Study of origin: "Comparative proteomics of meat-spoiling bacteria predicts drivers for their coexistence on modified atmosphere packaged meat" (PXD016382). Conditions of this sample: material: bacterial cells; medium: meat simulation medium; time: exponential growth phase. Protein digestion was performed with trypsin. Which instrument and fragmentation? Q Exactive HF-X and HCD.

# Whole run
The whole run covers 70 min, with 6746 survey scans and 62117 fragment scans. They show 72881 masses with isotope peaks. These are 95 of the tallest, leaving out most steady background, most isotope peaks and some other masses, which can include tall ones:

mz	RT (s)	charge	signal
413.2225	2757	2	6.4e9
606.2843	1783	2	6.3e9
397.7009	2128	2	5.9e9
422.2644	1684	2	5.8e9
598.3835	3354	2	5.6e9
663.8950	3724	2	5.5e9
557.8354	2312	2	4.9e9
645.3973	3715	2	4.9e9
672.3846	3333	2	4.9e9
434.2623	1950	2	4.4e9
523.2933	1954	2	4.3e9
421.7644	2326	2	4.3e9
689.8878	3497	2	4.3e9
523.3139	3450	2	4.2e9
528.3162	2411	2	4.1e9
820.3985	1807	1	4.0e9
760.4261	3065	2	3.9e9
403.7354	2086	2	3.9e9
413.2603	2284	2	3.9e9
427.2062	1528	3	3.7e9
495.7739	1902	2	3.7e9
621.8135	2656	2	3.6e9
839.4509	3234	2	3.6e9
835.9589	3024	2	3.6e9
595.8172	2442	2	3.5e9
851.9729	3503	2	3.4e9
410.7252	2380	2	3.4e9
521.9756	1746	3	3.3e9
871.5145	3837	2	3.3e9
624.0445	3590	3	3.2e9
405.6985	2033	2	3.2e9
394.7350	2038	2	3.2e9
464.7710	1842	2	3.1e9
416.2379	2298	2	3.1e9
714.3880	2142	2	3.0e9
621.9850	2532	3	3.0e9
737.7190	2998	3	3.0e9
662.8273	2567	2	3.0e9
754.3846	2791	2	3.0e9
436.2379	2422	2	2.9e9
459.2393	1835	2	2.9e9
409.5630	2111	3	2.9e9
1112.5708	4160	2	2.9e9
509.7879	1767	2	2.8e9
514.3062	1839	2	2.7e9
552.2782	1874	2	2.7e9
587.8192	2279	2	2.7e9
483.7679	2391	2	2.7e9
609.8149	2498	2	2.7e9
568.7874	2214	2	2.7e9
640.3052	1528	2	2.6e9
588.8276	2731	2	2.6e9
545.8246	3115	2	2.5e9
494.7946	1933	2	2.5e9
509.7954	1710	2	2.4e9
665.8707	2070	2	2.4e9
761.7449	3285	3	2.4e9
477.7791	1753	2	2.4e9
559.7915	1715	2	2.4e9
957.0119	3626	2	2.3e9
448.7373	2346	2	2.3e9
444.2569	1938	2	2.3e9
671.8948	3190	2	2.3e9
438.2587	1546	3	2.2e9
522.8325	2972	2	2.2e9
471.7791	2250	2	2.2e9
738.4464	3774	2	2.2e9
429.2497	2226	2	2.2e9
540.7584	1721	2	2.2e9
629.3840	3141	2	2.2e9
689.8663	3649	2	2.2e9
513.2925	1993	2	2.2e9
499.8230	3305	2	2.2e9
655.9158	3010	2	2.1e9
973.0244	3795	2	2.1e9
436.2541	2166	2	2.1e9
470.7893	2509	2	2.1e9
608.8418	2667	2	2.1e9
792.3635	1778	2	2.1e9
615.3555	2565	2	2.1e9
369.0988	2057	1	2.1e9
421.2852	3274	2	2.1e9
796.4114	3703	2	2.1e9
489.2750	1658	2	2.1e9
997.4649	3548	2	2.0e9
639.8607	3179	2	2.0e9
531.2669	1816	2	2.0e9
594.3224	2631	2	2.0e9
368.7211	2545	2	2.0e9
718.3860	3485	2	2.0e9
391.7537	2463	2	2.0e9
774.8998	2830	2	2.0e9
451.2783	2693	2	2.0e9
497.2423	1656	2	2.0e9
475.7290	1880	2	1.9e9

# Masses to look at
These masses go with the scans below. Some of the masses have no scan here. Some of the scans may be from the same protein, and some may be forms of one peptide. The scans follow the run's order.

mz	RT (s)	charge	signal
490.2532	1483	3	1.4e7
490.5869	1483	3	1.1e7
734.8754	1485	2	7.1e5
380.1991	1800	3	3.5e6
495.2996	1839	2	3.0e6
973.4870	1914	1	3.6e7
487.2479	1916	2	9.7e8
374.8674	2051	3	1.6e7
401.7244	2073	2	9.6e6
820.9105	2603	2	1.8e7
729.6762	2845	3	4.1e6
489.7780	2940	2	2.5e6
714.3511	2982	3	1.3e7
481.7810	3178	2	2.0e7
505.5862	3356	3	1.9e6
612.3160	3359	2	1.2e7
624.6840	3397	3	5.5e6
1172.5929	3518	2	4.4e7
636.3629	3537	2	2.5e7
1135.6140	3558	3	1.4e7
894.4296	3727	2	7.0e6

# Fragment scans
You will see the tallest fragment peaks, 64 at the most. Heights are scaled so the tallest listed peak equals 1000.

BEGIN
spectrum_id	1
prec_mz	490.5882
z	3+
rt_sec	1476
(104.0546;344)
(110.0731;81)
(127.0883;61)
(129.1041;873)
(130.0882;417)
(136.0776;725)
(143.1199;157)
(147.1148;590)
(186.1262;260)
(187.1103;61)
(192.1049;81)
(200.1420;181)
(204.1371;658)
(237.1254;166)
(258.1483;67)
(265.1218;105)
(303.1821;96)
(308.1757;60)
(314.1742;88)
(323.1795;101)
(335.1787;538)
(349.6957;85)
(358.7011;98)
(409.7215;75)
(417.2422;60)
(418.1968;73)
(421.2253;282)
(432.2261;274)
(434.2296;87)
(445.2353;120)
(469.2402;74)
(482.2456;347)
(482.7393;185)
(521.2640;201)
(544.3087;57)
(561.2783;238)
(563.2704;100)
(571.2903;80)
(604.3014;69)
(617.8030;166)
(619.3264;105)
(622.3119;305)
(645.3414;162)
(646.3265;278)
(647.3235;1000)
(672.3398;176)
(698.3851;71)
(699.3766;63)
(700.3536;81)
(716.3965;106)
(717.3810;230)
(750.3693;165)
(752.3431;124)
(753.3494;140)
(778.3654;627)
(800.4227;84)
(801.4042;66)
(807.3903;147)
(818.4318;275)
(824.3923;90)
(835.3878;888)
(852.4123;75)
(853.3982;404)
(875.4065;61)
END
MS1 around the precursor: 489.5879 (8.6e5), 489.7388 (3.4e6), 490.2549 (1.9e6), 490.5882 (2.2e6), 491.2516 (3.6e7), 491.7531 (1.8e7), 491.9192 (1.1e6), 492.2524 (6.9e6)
Interpreted peaks:
147.1148,y1+
434.2296,y4+
521.2640,y5+
622.3119,y6+
753.3494,y7+
824.3923,y8+
308.1757,b3+
445.2353,b4+
544.3087,b5+
323.1795,b6++
716.3965,b7+
358.7011,b7++
129.1041,y1-H2O+
130.0882,y1-NH3+
258.1483,y2-H2O+
604.3014,y6-H2O+
314.1742,b6-H2O++
698.3851,b7-H2O+
349.6957,b7-H2O++
143.1199,a2+
417.2422,a4+
104.0546,M immonium
110.0731,H immonium
Match: GIHHVTAMTSSAEK picked at isotope +1
ID confidence: 0.99
Source protein: Ring-cleaving dioxygenase (MX635_10065, A0AAW8RAF0)

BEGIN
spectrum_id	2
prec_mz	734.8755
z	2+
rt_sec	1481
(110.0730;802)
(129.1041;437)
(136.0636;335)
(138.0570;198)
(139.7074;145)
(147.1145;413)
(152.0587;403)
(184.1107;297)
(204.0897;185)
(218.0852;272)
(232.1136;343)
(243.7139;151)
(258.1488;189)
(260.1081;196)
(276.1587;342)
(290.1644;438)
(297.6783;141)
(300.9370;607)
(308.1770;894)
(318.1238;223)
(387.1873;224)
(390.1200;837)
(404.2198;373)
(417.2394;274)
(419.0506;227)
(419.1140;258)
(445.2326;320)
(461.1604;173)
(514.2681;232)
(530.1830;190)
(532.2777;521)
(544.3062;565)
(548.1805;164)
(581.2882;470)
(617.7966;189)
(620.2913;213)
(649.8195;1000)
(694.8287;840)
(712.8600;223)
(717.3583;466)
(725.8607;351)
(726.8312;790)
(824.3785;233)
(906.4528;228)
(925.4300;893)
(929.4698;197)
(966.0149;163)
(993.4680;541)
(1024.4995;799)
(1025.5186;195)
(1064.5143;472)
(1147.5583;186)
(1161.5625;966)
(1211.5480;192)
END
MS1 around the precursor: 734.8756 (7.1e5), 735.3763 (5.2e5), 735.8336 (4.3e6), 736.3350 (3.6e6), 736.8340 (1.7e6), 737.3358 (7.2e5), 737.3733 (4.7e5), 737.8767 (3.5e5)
Interpreted peaks:
147.1145,y1+
276.1587,y2+
824.3785,y8+
925.4300,y9+
1024.4995,y10+
1161.5625,y11+
581.2882,y11++
649.8195,y12++
308.1770,b3+
445.2326,b4+
544.3062,b5+
129.1041,y1-H2O+
258.1488,y2-H2O+
290.1644,b3-H2O+
417.2394,a4+
725.8607,precursor-H2O++
110.0730,H immonium
Match: GIHHVTAMTSSAEK
ID confidence: 0.98
Source protein: Ring-cleaving dioxygenase (MX635_10065, A0AAW8RAF0)
Likely interfering peptide: QMM(ox)ASM(ox)QVQQEK (2+), giving b2+ 260.1081, y3+ 404.2198, y4+ 532.2777, y9+ 1064.5143, y10+ 1211.5480

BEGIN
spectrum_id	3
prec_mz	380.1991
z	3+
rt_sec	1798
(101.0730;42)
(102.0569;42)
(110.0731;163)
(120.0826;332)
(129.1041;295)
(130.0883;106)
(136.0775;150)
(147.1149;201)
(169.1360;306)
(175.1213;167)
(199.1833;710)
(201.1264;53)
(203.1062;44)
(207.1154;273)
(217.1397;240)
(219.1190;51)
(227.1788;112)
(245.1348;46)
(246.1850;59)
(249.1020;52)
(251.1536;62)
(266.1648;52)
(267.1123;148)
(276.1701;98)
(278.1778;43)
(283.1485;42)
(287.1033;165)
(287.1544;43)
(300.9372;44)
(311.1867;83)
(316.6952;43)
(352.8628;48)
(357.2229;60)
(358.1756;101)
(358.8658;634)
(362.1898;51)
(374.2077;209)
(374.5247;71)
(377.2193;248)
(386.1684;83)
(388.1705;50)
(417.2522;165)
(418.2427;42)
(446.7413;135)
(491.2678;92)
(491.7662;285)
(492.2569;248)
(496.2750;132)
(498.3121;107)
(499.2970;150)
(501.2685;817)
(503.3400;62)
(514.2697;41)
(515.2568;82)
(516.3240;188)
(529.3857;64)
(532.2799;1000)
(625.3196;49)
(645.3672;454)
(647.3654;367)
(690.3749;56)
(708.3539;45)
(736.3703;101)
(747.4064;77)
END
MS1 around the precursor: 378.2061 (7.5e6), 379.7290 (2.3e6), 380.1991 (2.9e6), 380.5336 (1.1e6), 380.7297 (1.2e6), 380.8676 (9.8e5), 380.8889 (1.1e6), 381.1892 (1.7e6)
Interpreted peaks:
175.1213,y1+
276.1701,y2+
377.2193,y3+
736.3703,y6+
446.7413,y7++
496.2750,y8++
219.1190,a2+
358.8658,precursor-CH4SO+++
374.5247,precursor-NH3+++
120.0826,F immonium
Match: M(ox)VRPFDTTR
ID confidence: 0.90
Source protein: Ring-cleaving dioxygenase (MX635_10065, A0AAW8RAF0)

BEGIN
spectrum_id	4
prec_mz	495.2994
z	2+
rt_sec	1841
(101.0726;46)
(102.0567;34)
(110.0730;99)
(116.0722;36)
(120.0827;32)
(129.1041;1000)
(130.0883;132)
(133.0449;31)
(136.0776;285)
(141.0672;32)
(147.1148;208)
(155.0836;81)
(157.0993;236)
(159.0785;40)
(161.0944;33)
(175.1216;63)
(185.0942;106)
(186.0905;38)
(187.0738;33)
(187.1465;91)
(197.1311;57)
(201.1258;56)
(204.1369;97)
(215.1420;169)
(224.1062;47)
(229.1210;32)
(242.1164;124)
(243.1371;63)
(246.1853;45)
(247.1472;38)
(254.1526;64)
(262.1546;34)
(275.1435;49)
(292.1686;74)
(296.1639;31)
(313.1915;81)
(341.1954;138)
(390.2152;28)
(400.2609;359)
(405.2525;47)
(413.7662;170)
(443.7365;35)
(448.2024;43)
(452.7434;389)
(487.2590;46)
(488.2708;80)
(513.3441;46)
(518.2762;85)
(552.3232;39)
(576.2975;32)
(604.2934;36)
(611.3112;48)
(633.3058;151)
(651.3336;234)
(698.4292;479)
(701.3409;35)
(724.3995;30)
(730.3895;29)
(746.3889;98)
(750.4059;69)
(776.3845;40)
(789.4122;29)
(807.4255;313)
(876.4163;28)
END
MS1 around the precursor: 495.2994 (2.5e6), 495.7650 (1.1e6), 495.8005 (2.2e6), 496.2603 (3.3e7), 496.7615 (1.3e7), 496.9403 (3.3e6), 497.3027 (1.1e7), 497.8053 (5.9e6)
Interpreted peaks:
147.1148,y1+
246.1853,y2+
400.2609,y4+
513.3441,y5+
698.4292,y7+
413.7662,y8++
292.1686,b2+
129.1041,y1-H2O+
130.0883,y1-NH3+
405.2525,y8-NH3++
275.1435,b2-NH3+
254.1526,internal-PGV
101.0726,Q immonium
136.0776,Y immonium
Match: YKGQIPGVK
ID confidence: 0.99
Source protein: Small ribosomal subunit protein uS14 (rpsZ, A0A2R7ZTP9)

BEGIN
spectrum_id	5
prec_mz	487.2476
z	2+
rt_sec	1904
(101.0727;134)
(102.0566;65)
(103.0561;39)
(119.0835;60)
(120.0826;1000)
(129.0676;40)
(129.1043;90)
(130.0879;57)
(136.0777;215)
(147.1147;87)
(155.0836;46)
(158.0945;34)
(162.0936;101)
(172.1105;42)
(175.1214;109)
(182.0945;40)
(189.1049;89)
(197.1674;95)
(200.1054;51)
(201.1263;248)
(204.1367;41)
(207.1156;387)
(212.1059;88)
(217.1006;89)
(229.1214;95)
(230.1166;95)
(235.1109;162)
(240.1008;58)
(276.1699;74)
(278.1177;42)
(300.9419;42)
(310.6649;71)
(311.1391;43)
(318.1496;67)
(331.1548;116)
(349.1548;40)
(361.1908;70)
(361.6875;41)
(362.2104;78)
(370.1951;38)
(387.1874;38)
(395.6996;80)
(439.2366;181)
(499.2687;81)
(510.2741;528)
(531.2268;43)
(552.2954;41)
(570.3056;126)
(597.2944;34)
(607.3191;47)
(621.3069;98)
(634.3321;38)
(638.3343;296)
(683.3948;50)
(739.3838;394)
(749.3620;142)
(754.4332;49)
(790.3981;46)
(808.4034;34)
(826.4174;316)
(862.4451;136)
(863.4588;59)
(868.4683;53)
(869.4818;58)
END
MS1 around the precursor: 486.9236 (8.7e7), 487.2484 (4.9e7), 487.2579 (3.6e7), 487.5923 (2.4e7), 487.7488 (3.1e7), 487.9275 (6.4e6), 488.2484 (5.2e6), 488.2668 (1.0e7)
Interpreted peaks:
175.1214,y1+
276.1699,y2+
439.2366,y3+
510.2741,y4+
638.3343,y5+
739.3838,y6+
370.1951,y6++
826.4174,y7+
235.1109,b2+
158.0945,y1-NH3+
621.3069,y5-NH3+
310.6649,y5-H2O++
361.1908,y6-H2O++
808.4034,y7-H2O+
217.1006,b2-H2O+
318.1496,b3-H2O+
207.1156,a2+
172.1105,internal-QA-CO
200.1054,internal-QA
212.1059,internal-TQ-H2O
230.1166,internal-TQ
101.0727,Q immonium
120.0826,F immonium
136.0777,Y immonium
Match: FSTQAYTR
ID confidence: 0.99
Source protein: Small ribosomal subunit protein uS14 (rpsZ, A0A2R7ZTP9)
Likely interfering peptide: VEQAYNAIAHGTGK (3+), giving y1+ 147.1147, y2+ 204.1367, b2+ 229.1214, y4+ 362.2104, y5+ 499.2687, y6+ 570.3056, y7+ 683.3948, y8+ 754.4332

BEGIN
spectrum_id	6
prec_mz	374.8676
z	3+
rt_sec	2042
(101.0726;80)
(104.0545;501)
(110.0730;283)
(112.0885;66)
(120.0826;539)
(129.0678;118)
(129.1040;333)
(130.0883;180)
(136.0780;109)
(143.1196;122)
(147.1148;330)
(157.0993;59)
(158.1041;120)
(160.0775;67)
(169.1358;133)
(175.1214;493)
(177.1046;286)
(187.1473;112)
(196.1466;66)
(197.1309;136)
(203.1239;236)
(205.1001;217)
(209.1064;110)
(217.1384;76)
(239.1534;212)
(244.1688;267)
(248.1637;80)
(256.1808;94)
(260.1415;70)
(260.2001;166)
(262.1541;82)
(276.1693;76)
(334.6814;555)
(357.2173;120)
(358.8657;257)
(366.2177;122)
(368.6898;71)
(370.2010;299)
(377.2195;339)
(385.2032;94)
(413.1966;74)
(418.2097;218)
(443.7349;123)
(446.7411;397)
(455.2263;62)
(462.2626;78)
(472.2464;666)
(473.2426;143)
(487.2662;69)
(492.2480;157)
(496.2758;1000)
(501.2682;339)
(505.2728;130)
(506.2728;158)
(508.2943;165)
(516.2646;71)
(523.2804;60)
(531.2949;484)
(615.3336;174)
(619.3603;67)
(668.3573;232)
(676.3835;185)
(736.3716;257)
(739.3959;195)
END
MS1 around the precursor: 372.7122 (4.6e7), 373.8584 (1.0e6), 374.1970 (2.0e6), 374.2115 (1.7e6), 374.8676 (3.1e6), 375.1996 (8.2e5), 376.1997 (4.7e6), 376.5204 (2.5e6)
Compared with scan 3, the neutral mass is about 15.99 Da lighter. Recurring here: that scan's y1+, y2+, y3+, y6+, y7++ and y8++.
Interpreted peaks:
175.1214,y1+
276.1693,y2+
377.2195,y3+
492.2480,y4+
736.3716,y6+
368.6898,y6++
446.7411,y7++
496.2758,y8++
487.2662,y8-H2O++
203.1239,a2+
516.2646,internal-RPFD
104.0545,M immonium
112.0885,R-NH3 immonium
120.0826,F immonium
Match: MVRPFDTTR
ID confidence: 0.99
Source protein: Ring-cleaving dioxygenase (MX635_10065, A0AAW8RAF0)

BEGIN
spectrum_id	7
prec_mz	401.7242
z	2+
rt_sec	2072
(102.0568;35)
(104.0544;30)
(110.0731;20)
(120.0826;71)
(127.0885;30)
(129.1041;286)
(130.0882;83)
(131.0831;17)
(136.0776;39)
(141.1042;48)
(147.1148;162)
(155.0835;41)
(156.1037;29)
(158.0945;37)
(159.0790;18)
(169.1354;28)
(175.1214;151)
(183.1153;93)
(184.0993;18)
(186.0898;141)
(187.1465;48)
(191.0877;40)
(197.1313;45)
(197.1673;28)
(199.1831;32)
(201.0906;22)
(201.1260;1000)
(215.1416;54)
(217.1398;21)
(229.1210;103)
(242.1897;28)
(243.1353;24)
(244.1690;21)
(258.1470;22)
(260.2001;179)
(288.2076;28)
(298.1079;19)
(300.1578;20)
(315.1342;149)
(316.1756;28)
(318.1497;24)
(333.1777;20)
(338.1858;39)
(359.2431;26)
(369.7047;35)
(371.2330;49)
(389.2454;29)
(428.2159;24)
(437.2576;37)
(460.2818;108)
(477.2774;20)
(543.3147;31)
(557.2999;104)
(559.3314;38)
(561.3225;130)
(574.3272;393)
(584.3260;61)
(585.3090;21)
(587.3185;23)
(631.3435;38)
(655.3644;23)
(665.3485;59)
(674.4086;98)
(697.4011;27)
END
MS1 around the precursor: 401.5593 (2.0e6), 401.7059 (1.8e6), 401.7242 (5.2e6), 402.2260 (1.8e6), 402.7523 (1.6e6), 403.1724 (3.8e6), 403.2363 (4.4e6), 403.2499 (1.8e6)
Interpreted peaks:
147.1148,y1+
260.2001,y2+
389.2454,y3+
460.2818,y4+
574.3272,y5+
229.1210,b2+
129.1041,y1-H2O+
130.0882,y1-NH3+
242.1897,y2-H2O+
371.2330,y3-H2O+
557.2999,y5-NH3+
201.1260,a2+
158.0945,internal-NA-CO
186.0898,internal-NA
201.0906,internal-AE
215.1416,internal-EI-CO
243.1353,internal-EI
315.1342,internal-NAE
102.0568,E immonium
Match: DLNAEIK
ID confidence: 0.99
Source protein: ORF6C domain-containing protein (CKN69_00810, A0A5F0N656)

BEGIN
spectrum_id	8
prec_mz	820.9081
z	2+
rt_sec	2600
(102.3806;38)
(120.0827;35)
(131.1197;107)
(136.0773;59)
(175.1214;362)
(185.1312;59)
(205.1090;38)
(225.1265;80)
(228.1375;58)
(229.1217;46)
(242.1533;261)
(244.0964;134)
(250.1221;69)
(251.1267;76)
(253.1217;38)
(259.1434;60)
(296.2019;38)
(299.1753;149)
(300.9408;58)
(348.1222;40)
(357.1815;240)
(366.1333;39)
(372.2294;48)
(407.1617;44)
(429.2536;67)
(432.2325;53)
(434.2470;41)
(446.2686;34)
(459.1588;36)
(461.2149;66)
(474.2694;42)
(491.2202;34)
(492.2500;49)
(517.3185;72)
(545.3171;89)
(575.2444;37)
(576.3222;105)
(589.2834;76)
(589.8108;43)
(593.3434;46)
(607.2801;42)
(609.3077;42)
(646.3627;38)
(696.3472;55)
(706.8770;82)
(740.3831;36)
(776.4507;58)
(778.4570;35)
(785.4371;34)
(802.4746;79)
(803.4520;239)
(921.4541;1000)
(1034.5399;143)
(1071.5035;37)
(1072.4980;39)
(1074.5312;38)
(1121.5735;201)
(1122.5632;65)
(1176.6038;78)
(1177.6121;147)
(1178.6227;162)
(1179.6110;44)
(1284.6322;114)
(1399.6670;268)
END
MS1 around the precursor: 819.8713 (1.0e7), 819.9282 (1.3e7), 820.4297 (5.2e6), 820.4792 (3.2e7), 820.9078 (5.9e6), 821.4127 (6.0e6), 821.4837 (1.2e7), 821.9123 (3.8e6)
Interpreted peaks:
175.1214,y1+
609.3077,y5+
696.3472,y6+
921.4541,y8+
1034.5399,y9+
1121.5735,y10+
1284.6322,y11+
1399.6670,y12+
242.1533,b2+
357.1815,b3+
607.2801,b5+
225.1265,b2-NH3+
244.0964,internal-QD
348.1222,internal-DYS-H2O
366.1333,internal-DYS
407.1617,internal-QDY
136.0773,Y immonium
Match: IQDYSLPQSGYVDR
ID confidence: 0.99
Source protein: Ring-cleaving dioxygenase (MX635_10065, A0AAW8RAF0)

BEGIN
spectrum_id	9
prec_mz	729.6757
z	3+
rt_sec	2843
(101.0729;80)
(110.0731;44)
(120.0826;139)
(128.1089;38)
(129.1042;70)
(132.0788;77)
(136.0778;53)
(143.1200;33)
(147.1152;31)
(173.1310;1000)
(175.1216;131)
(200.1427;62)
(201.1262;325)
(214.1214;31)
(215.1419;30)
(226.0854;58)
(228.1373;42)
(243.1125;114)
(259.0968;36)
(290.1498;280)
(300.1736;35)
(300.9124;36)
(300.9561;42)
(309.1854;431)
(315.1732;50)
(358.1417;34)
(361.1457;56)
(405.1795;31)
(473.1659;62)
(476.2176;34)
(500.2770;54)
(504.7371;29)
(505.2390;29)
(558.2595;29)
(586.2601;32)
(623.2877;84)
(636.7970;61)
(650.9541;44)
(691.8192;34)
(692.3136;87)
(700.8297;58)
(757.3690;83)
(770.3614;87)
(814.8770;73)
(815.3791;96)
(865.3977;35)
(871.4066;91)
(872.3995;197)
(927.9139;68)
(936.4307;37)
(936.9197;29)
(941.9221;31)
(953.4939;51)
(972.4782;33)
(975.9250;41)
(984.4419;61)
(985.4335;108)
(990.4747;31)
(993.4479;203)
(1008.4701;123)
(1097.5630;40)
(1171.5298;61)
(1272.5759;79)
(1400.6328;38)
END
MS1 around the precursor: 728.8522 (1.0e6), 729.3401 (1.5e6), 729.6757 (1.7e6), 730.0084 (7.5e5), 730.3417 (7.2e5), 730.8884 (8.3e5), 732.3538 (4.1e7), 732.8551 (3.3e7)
Interpreted peaks:
175.1216,y1+
290.1498,y2+
405.1795,y3+
476.2176,y4+
623.2877,y5+
770.3614,y6+
871.4066,y7+
1008.4701,y8+
504.7371,y8++
1171.5298,y9+
586.2601,y9++
1272.5759,y10+
636.7970,y10++
1400.6328,y11+
700.8297,y11++
757.3690,y12++
814.8770,y13++
872.3995,y14++
936.4307,y15++
993.4479,y16++
201.1262,b2+
315.1732,b3+
558.2595,b5+
691.8192,y11-H2O++
692.3136,y11-NH3++
927.9139,y15-NH3++
984.4419,y16-H2O++
173.1310,a2+
214.1214,internal-VN
243.1125,internal-NQ
358.1417,internal-NQD
473.1659,internal-NQDD
101.0729,Q immonium
110.0731,H immonium
120.0826,F immonium
136.0778,Y immonium
505.2390,y8++ M+1
815.3791,y13++ M+1
Match: TVNQDDIQTYHTFFADDR picked at isotope +1
ID confidence: 0.99
Source protein: Ring-cleaving dioxygenase (MX635_10065, A0AAW8RAF0)

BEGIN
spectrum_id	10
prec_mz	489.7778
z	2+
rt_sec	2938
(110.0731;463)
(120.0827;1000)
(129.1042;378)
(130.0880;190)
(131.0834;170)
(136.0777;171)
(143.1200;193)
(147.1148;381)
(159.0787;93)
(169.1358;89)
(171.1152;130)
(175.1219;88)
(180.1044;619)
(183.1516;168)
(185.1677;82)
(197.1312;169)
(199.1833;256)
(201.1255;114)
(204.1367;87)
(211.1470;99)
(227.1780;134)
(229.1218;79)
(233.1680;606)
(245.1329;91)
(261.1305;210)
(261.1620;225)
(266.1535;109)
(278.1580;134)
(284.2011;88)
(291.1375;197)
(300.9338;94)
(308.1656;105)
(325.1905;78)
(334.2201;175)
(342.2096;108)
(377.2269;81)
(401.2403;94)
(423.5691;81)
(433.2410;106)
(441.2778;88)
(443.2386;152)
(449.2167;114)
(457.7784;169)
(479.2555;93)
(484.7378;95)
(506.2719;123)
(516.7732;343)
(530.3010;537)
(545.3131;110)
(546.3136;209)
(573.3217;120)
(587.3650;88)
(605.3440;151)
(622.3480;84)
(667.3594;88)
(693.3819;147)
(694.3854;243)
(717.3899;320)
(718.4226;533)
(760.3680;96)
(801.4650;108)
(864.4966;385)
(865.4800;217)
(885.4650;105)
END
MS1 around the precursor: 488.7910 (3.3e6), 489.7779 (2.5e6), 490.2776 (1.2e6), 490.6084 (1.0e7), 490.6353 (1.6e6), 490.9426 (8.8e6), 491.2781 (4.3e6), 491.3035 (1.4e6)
Interpreted peaks:
147.1148,y1+
278.1580,y2+
377.2269,y3+
506.2719,y4+
605.3440,y5+
718.4226,y6+
261.1305,b2+
129.1042,y1-H2O+
130.0880,y1-NH3+
801.4650,y7-CH4SO+
197.1312,b2-CH4SO+
457.7784,precursor-CH4SO++
Match: LM(ox)LVEVMK
ID confidence: 0.90
Source protein: Ring-cleaving dioxygenase (MX635_10065, A0AAW8RAF0)

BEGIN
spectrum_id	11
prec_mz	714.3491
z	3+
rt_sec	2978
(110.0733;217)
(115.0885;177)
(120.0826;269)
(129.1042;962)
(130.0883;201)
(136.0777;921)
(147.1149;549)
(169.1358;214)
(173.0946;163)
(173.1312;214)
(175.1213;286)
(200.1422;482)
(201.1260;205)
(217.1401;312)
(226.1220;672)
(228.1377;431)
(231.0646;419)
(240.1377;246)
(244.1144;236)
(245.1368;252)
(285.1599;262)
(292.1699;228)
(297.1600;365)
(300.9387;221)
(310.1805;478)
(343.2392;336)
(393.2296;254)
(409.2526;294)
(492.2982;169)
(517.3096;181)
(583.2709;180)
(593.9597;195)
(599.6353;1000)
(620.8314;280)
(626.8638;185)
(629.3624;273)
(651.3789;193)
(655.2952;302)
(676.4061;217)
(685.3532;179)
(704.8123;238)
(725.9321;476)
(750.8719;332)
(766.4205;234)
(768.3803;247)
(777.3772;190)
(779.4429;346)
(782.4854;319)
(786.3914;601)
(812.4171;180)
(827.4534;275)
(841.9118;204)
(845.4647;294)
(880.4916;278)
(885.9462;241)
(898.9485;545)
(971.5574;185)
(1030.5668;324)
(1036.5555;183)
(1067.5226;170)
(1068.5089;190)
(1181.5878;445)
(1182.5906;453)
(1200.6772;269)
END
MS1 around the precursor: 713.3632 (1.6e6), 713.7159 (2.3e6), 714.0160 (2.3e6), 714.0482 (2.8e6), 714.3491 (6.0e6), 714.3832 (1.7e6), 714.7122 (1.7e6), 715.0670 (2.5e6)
Interpreted peaks:
175.1213,y1+
393.2296,y3+
492.2982,y4+
629.3624,y5+
766.4205,y6+
1036.5555,y9+
620.8314,y11++
685.3532,y12++
750.8719,y13++
786.3914,y14++
898.9485,y16++
599.6353,y16+++
231.0646,b2+
841.9118,y15-NH3++
297.1600,internal-PQA
110.0733,H immonium
120.0826,F immonium
Match: DDLPQAMEGFGNVHHVAFR picked at isotope +1
ID confidence: 0.99
Source protein: Ring-cleaving dioxygenase (MX635_10065, A0AAW8RAF0)

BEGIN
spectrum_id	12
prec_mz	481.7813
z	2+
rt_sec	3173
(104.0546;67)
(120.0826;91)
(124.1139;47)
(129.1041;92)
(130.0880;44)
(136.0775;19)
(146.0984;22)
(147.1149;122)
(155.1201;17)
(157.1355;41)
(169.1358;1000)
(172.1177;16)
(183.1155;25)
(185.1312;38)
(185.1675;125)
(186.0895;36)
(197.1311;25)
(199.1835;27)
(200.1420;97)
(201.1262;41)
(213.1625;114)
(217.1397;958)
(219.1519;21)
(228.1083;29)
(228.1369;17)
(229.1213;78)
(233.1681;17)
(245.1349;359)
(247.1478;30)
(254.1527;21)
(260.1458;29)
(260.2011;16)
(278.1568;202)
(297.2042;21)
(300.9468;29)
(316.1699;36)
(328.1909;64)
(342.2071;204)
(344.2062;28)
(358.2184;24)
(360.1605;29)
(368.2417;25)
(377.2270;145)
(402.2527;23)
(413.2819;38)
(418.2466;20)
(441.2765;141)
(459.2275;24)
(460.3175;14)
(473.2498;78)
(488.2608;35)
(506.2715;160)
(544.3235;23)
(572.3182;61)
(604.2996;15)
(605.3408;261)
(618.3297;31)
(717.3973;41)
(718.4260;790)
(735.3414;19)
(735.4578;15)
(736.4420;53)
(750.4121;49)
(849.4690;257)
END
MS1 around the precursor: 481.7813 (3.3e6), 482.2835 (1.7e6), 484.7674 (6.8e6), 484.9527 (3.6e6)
Against scan 10, the neutral mass is about 15.99 Da lighter. Shared peaks include that scan's y1+, y2+, y3+, y4+, y5+ and y6+. Moved by the same mass: that scan's b2+ to 245.1349.
Interpreted peaks:
147.1149,y1+
278.1568,y2+
377.2270,y3+
506.2715,y4+
605.3408,y5+
718.4260,y6+
849.4690,y7+
245.1349,b2+
358.2184,b3+
129.1041,y1-H2O+
130.0880,y1-NH3+
260.1458,y2-H2O+
488.2608,y4-H2O+
217.1397,a2+
185.1675,internal-LV-CO
201.1262,internal-VE-CO
213.1625,internal-LV
229.1213,internal-VE
328.1909,internal-VEV
342.2071,internal-LVE
344.2062,internal-MLV
360.1605,internal-EVM
441.2765,internal-LVEV
473.2498,internal-MLVE
104.0546,M immonium
Match: LMLVEVMK
ID confidence: 0.99
Source protein: Ring-cleaving dioxygenase (MX635_10065, A0AAW8RAF0)

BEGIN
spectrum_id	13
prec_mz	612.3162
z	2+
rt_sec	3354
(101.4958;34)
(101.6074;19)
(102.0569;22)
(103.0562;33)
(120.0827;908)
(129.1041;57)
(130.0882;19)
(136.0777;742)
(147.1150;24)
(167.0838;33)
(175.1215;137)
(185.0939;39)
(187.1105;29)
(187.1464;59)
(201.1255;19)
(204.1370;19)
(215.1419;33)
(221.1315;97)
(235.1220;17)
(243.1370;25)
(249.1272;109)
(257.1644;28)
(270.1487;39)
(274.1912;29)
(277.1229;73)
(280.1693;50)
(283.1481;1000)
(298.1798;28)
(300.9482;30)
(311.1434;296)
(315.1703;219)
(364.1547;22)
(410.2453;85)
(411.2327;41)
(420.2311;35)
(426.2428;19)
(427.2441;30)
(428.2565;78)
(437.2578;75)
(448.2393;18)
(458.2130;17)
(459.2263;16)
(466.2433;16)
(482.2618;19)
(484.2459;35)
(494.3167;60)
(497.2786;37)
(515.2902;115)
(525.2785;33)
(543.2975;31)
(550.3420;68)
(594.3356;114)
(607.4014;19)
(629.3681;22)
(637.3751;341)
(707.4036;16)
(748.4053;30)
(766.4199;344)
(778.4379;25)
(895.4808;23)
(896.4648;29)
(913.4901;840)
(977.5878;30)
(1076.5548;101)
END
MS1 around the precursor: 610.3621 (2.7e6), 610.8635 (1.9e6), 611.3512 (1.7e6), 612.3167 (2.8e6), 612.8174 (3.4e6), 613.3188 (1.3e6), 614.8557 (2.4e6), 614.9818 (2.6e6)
Interpreted peaks:
175.1215,y1+
274.1912,y2+
437.2578,y3+
550.3420,y4+
637.3751,y5+
766.4199,y6+
913.4901,y7+
1076.5548,y8+
311.1434,b2+
458.2130,b3+
257.1644,y2-NH3+
420.2311,y3-NH3+
748.4053,y6-H2O+
895.4808,y7-H2O+
896.4648,y7-NH3+
448.2393,y7-H2O++
283.1481,a2+
201.1255,internal-SL
249.1272,internal-FE-CO
277.1229,internal-FE
364.1547,internal-FES
102.0569,E immonium
120.0827,F immonium
136.0777,Y immonium
Match: FYFESLYVR
ID confidence: 0.99
Source protein: Ring-cleaving dioxygenase (MX635_10065, A0AAW8RAF0)

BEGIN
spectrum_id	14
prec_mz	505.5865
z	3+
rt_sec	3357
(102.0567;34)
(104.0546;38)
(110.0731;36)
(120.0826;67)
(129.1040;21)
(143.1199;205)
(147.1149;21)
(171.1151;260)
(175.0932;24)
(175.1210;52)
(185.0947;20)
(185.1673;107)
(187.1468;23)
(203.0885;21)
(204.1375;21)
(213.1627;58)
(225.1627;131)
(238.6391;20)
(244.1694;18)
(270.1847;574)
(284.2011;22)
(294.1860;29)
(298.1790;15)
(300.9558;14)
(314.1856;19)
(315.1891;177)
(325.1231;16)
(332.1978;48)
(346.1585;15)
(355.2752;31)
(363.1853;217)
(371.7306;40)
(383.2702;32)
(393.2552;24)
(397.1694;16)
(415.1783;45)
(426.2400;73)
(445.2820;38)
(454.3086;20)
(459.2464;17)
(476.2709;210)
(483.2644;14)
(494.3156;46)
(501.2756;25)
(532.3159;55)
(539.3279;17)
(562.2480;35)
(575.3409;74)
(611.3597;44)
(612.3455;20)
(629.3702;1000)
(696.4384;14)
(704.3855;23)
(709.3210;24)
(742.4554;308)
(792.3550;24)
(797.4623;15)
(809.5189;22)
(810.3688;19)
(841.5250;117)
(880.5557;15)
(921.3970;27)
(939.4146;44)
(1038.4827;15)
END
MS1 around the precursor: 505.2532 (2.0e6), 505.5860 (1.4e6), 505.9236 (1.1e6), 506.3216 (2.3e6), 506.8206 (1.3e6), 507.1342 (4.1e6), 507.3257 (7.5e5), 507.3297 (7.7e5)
Interpreted peaks:
175.1210,y1+
363.1853,y3+
476.2709,y4+
238.6391,y4++
575.3409,y5+
704.3855,y6+
415.1783,b3+
562.2480,b4+
709.3210,b5+
810.3688,b6+
939.4146,b7+
1038.4827,b8+
346.1585,y3-NH3+
459.2464,y4-NH3+
397.1694,b3-H2O+
792.3550,b6-H2O+
921.3970,b7-H2O+
270.1847,internal-VLG
102.0567,E immonium
104.0546,M immonium
110.0731,H immonium
120.0826,F immonium
Match: NYHFFTEVLGMR picked at isotope +1
ID confidence: 0.99
Source protein: Ring-cleaving dioxygenase (MX635_10065, A0AAW8RAF0)

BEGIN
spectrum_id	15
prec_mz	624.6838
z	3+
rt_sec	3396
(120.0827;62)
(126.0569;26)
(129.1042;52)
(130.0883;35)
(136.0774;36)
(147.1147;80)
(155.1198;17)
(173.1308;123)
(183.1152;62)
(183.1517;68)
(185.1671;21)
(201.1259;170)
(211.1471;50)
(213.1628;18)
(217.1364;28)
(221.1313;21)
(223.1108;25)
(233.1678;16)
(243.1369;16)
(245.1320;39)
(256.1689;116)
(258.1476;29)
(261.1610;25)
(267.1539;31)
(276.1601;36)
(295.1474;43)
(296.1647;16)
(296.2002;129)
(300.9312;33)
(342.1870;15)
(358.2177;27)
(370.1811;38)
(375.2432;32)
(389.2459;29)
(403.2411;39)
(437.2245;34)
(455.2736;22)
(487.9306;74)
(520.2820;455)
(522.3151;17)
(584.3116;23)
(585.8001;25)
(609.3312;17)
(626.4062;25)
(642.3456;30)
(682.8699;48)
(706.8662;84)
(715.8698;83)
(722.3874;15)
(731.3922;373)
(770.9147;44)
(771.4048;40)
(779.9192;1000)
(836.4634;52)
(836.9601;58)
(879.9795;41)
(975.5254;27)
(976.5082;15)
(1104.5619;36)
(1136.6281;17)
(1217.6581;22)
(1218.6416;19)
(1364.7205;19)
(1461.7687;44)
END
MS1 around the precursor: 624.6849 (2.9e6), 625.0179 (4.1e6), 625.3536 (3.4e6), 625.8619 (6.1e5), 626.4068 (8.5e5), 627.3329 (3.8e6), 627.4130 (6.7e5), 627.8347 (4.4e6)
Interpreted peaks:
147.1147,y1+
276.1601,y2+
389.2459,y3+
975.5254,y8+
1104.5619,y9+
1217.6581,y10+
609.3312,y10++
1364.7205,y11+
682.8699,y11++
1461.7687,y12+
731.3922,y12++
779.9192,y13++
520.2820,y13+++
836.4634,y14++
879.9795,y15++
201.1259,b2+
129.1042,y1-H2O+
130.0883,y1-NH3+
258.1476,y2-H2O+
722.3874,y12-H2O++
770.9147,y13-H2O++
771.4048,y13-NH3++
183.1152,b2-H2O+
296.2002,b3-H2O+
173.1308,a2+
183.1517,internal-LP-CO
211.1471,internal-LP
217.1364,internal-PF-CO
233.1678,internal-FL-CO
243.1369,internal-LE
245.1320,internal-PF
261.1610,internal-FL
342.1870,internal-PPF
358.2177,internal-PFL
455.2736,internal-LPPF
584.3116,internal-PPFLE
120.0827,F immonium
836.9601,y14++ M+1
Match: LSLPPFLEAERTEIEK
ID confidence: 0.99
Source protein: a variant or close relative of Ring-cleaving dioxygenase (MX635_10065, A0AAW8RAF0)

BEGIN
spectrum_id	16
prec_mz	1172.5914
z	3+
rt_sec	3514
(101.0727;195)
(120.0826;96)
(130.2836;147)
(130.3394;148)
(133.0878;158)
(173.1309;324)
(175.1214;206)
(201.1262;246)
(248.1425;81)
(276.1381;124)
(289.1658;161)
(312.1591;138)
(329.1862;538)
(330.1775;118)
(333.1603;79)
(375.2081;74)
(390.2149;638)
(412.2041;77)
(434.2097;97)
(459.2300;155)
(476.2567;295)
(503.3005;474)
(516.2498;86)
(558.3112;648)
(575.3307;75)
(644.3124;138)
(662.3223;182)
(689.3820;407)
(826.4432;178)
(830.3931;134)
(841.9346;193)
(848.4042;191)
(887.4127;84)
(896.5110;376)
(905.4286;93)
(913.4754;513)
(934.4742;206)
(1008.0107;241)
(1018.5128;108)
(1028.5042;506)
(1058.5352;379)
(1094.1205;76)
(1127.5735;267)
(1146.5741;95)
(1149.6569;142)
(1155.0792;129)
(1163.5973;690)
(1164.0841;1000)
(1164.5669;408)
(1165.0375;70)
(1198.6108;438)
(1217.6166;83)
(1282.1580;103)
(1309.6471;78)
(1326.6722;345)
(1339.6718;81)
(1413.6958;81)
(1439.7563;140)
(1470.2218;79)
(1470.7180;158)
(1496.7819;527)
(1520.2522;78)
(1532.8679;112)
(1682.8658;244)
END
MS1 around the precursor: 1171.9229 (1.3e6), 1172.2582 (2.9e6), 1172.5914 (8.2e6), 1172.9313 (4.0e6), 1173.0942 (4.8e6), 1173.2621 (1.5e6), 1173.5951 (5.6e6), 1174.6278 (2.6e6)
Interpreted peaks:
558.3112,y4+
896.5110,y8+
1149.6569,y11+
575.3307,y11++
1282.1580,y23++
1339.6718,y24++
1470.7180,y26++
1520.2522,y27++
201.1262,b2+
329.1862,b3+
476.2567,b4+
312.1591,b3-NH3+
459.2300,b4-NH3+
1470.2218,b27-H2O++
173.1309,a2+
375.2081,internal-QFV
412.2041,internal-PWQ
101.0727,Q immonium
120.0826,F immonium
Match: SIQFVDFDGQQYQLISDEHN(deam)PGVPAGIPWQK picked at isotope +1
ID confidence: 0.40
Runners-up: SIQFVDFDGQQYQ(deam)LISDEHNPGVPAGIPWQK picked at isotope +1 (0.15); SIQFVDFDGQ(deam)QYQLISDEHNPGVPAGIPWQK picked at isotope +1 (0.15); SIQFVDFDGQQ(deam)YQLISDEHNPGVPAGIPWQK picked at isotope +1 (0.15)
Source protein: Ring-cleaving dioxygenase (MX635_10065, A0AAW8RAF0)

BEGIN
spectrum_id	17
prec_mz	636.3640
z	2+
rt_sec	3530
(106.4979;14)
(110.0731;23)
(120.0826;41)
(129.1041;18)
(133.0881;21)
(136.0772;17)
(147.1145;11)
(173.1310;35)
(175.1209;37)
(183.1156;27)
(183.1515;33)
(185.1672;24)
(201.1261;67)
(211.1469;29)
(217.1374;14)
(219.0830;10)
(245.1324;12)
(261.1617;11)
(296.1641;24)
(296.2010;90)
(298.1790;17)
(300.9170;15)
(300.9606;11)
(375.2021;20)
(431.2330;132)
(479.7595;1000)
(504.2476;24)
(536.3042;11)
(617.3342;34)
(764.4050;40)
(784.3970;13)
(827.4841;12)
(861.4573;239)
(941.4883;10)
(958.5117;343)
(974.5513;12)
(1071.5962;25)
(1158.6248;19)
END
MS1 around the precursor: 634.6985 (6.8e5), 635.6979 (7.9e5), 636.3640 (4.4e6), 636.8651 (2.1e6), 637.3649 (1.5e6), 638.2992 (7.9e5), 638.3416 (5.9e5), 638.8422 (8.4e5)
Against scan 15, the neutral mass is about 600.32 Da lighter. Shared peaks include scan 15's b2+. Shifted by that mass: that scan's y8+ to 375.2021 (y3+ here), y9+ to 504.2476 (y4+ here), y10+ to 617.3342 (y5+ here), y11+ to 764.4050 (y6+ here), y12+ to 861.4573 (y7+ here).
Interpreted peaks:
175.1209,y1+
375.2021,y3+
504.2476,y4+
617.3342,y5+
764.4050,y6+
861.4573,y7+
431.2330,y7++
958.5117,y8+
479.7595,y8++
1071.5962,y9+
536.3042,y9++
1158.6248,y10+
201.1261,b2+
941.4883,y8-NH3+
183.1156,b2-H2O+
296.2010,b3-H2O+
173.1310,a2+
183.1515,internal-LP-CO
211.1469,internal-LP
217.1374,internal-PF-CO
245.1324,internal-PF
261.1617,internal-FL
298.1790,internal-SLP
120.0826,F immonium
Match: LSLPPFLEAER
ID confidence: 0.99
Source protein: Ring-cleaving dioxygenase (MX635_10065, A0AAW8RAF0)

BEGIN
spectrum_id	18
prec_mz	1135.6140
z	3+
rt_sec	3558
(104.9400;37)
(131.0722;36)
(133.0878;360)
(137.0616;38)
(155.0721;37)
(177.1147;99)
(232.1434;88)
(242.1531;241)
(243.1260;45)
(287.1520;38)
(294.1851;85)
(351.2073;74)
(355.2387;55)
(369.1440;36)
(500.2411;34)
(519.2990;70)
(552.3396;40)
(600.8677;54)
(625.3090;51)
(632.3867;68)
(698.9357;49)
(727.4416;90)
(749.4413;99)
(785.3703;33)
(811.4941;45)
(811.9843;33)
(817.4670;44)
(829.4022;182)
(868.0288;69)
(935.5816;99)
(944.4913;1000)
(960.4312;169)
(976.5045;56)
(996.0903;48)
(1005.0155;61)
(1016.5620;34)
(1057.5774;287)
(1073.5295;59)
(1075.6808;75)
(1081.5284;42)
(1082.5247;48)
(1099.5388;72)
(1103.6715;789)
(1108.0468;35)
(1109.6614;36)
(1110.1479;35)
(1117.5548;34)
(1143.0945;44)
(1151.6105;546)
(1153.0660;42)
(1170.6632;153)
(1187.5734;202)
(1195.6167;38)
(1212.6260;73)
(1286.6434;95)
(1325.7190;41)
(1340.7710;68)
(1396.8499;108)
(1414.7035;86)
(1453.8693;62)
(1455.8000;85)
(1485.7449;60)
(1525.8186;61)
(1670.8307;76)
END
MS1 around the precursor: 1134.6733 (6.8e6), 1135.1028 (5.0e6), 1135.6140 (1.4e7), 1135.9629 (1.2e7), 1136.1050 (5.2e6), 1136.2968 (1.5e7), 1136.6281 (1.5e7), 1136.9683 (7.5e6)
Interpreted peaks: none
Match: unassigned

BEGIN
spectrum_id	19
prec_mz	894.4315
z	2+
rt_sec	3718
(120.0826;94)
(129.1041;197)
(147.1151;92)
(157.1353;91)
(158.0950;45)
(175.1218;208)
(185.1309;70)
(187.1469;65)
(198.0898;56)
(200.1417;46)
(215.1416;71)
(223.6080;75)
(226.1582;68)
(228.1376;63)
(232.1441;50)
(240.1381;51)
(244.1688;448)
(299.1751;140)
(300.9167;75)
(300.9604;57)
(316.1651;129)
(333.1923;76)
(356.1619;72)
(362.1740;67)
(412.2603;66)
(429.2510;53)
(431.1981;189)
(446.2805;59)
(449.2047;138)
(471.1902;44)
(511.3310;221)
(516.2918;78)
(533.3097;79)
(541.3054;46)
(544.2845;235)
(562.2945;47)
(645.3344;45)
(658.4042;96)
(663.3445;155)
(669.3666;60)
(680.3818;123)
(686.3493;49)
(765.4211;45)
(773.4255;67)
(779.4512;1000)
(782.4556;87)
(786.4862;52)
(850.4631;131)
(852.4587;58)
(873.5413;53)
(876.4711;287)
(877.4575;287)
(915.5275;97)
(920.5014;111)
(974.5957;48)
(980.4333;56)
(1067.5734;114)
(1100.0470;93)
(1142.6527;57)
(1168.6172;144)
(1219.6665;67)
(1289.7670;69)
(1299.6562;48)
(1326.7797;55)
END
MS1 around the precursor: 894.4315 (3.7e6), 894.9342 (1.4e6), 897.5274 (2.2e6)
Interpreted peaks:
147.1151,y1+
244.1688,y2+
511.3310,y5+
658.4042,y6+
773.4255,y7+
920.5014,y8+
1067.5734,y9+
1168.6172,y10+
1299.6562,y11+
129.1041,y1-H2O+
226.1582,y2-H2O+
198.0898,b3-H2O+
356.1619,b5-H2O+
471.1902,b6-H2O+
120.0826,F immonium
Match: GSAGTDMTFFDFPGIPK
ID confidence: 0.99
Source protein: Ring-cleaving dioxygenase (MX635_10065, A0AAW8RAF0)

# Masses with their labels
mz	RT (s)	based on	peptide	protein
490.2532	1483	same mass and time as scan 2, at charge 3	GIHHVTAMTSSAEK	Ring-cleaving dioxygenase (A0AAW8RAF0)
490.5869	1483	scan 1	GIHHVTAMTSSAEK picked at isotope +1	Ring-cleaving dioxygenase (A0AAW8RAF0)
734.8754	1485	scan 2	GIHHVTAMTSSAEK	Ring-cleaving dioxygenase (A0AAW8RAF0)
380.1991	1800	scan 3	M(ox)VRPFDTTR	Ring-cleaving dioxygenase (A0AAW8RAF0)
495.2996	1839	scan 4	YKGQIPGVK	rpsZ
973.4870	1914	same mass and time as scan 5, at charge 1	FSTQAYTR	rpsZ
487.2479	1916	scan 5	FSTQAYTR	rpsZ
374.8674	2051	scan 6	MVRPFDTTR	Ring-cleaving dioxygenase (A0AAW8RAF0)
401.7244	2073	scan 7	DLNAEIK	ORF6C domain-containing protein (A0A5F0N656)
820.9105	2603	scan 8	IQDYSLPQSGYVDR	Ring-cleaving dioxygenase (A0AAW8RAF0)
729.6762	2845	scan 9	TVNQDDIQTYHTFFADDR picked at isotope +1	Ring-cleaving dioxygenase (A0AAW8RAF0)
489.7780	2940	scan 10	LM(ox)LVEVMK	Ring-cleaving dioxygenase (A0AAW8RAF0)
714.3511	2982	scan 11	DDLPQAMEGFGNVHHVAFR picked at isotope +1	Ring-cleaving dioxygenase (A0AAW8RAF0)
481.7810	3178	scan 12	LMLVEVMK	Ring-cleaving dioxygenase (A0AAW8RAF0)
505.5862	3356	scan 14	NYHFFTEVLGMR picked at isotope +1	Ring-cleaving dioxygenase (A0AAW8RAF0)
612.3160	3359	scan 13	FYFESLYVR	Ring-cleaving dioxygenase (A0AAW8RAF0)
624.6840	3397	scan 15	LSLPPFLEAERTEIEK	a variant or close relative of Ring-cleaving dioxygenase (A0AAW8RAF0)
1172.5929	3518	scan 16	SIQFVDFDGQQYQLISDEHN(deam)PGVPAGIPWQK picked at isotope +1 (uncertain)	Ring-cleaving dioxygenase (A0AAW8RAF0)
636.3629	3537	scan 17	LSLPPFLEAER	Ring-cleaving dioxygenase (A0AAW8RAF0)
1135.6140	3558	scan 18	unknown	-
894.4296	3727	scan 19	GSAGTDMTFFDFPGIPK	Ring-cleaving dioxygenase (A0AAW8RAF0)

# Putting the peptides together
- Scans 1, 2, 3, 6, 8, 9, 10, 11, 12, 13, 14, 15, 16, 17 and 19: 12 peptides of Ring-cleaving dioxygenase (MX635_10065, A0AAW8RAF0) or of its close relatives.
- Scans 4 and 5: 2 peptides of Small ribosomal subunit protein uS14 (rpsZ, A0A2R7ZTP9). These scans cover residues 16-23 and 49-57 of its 61 residues.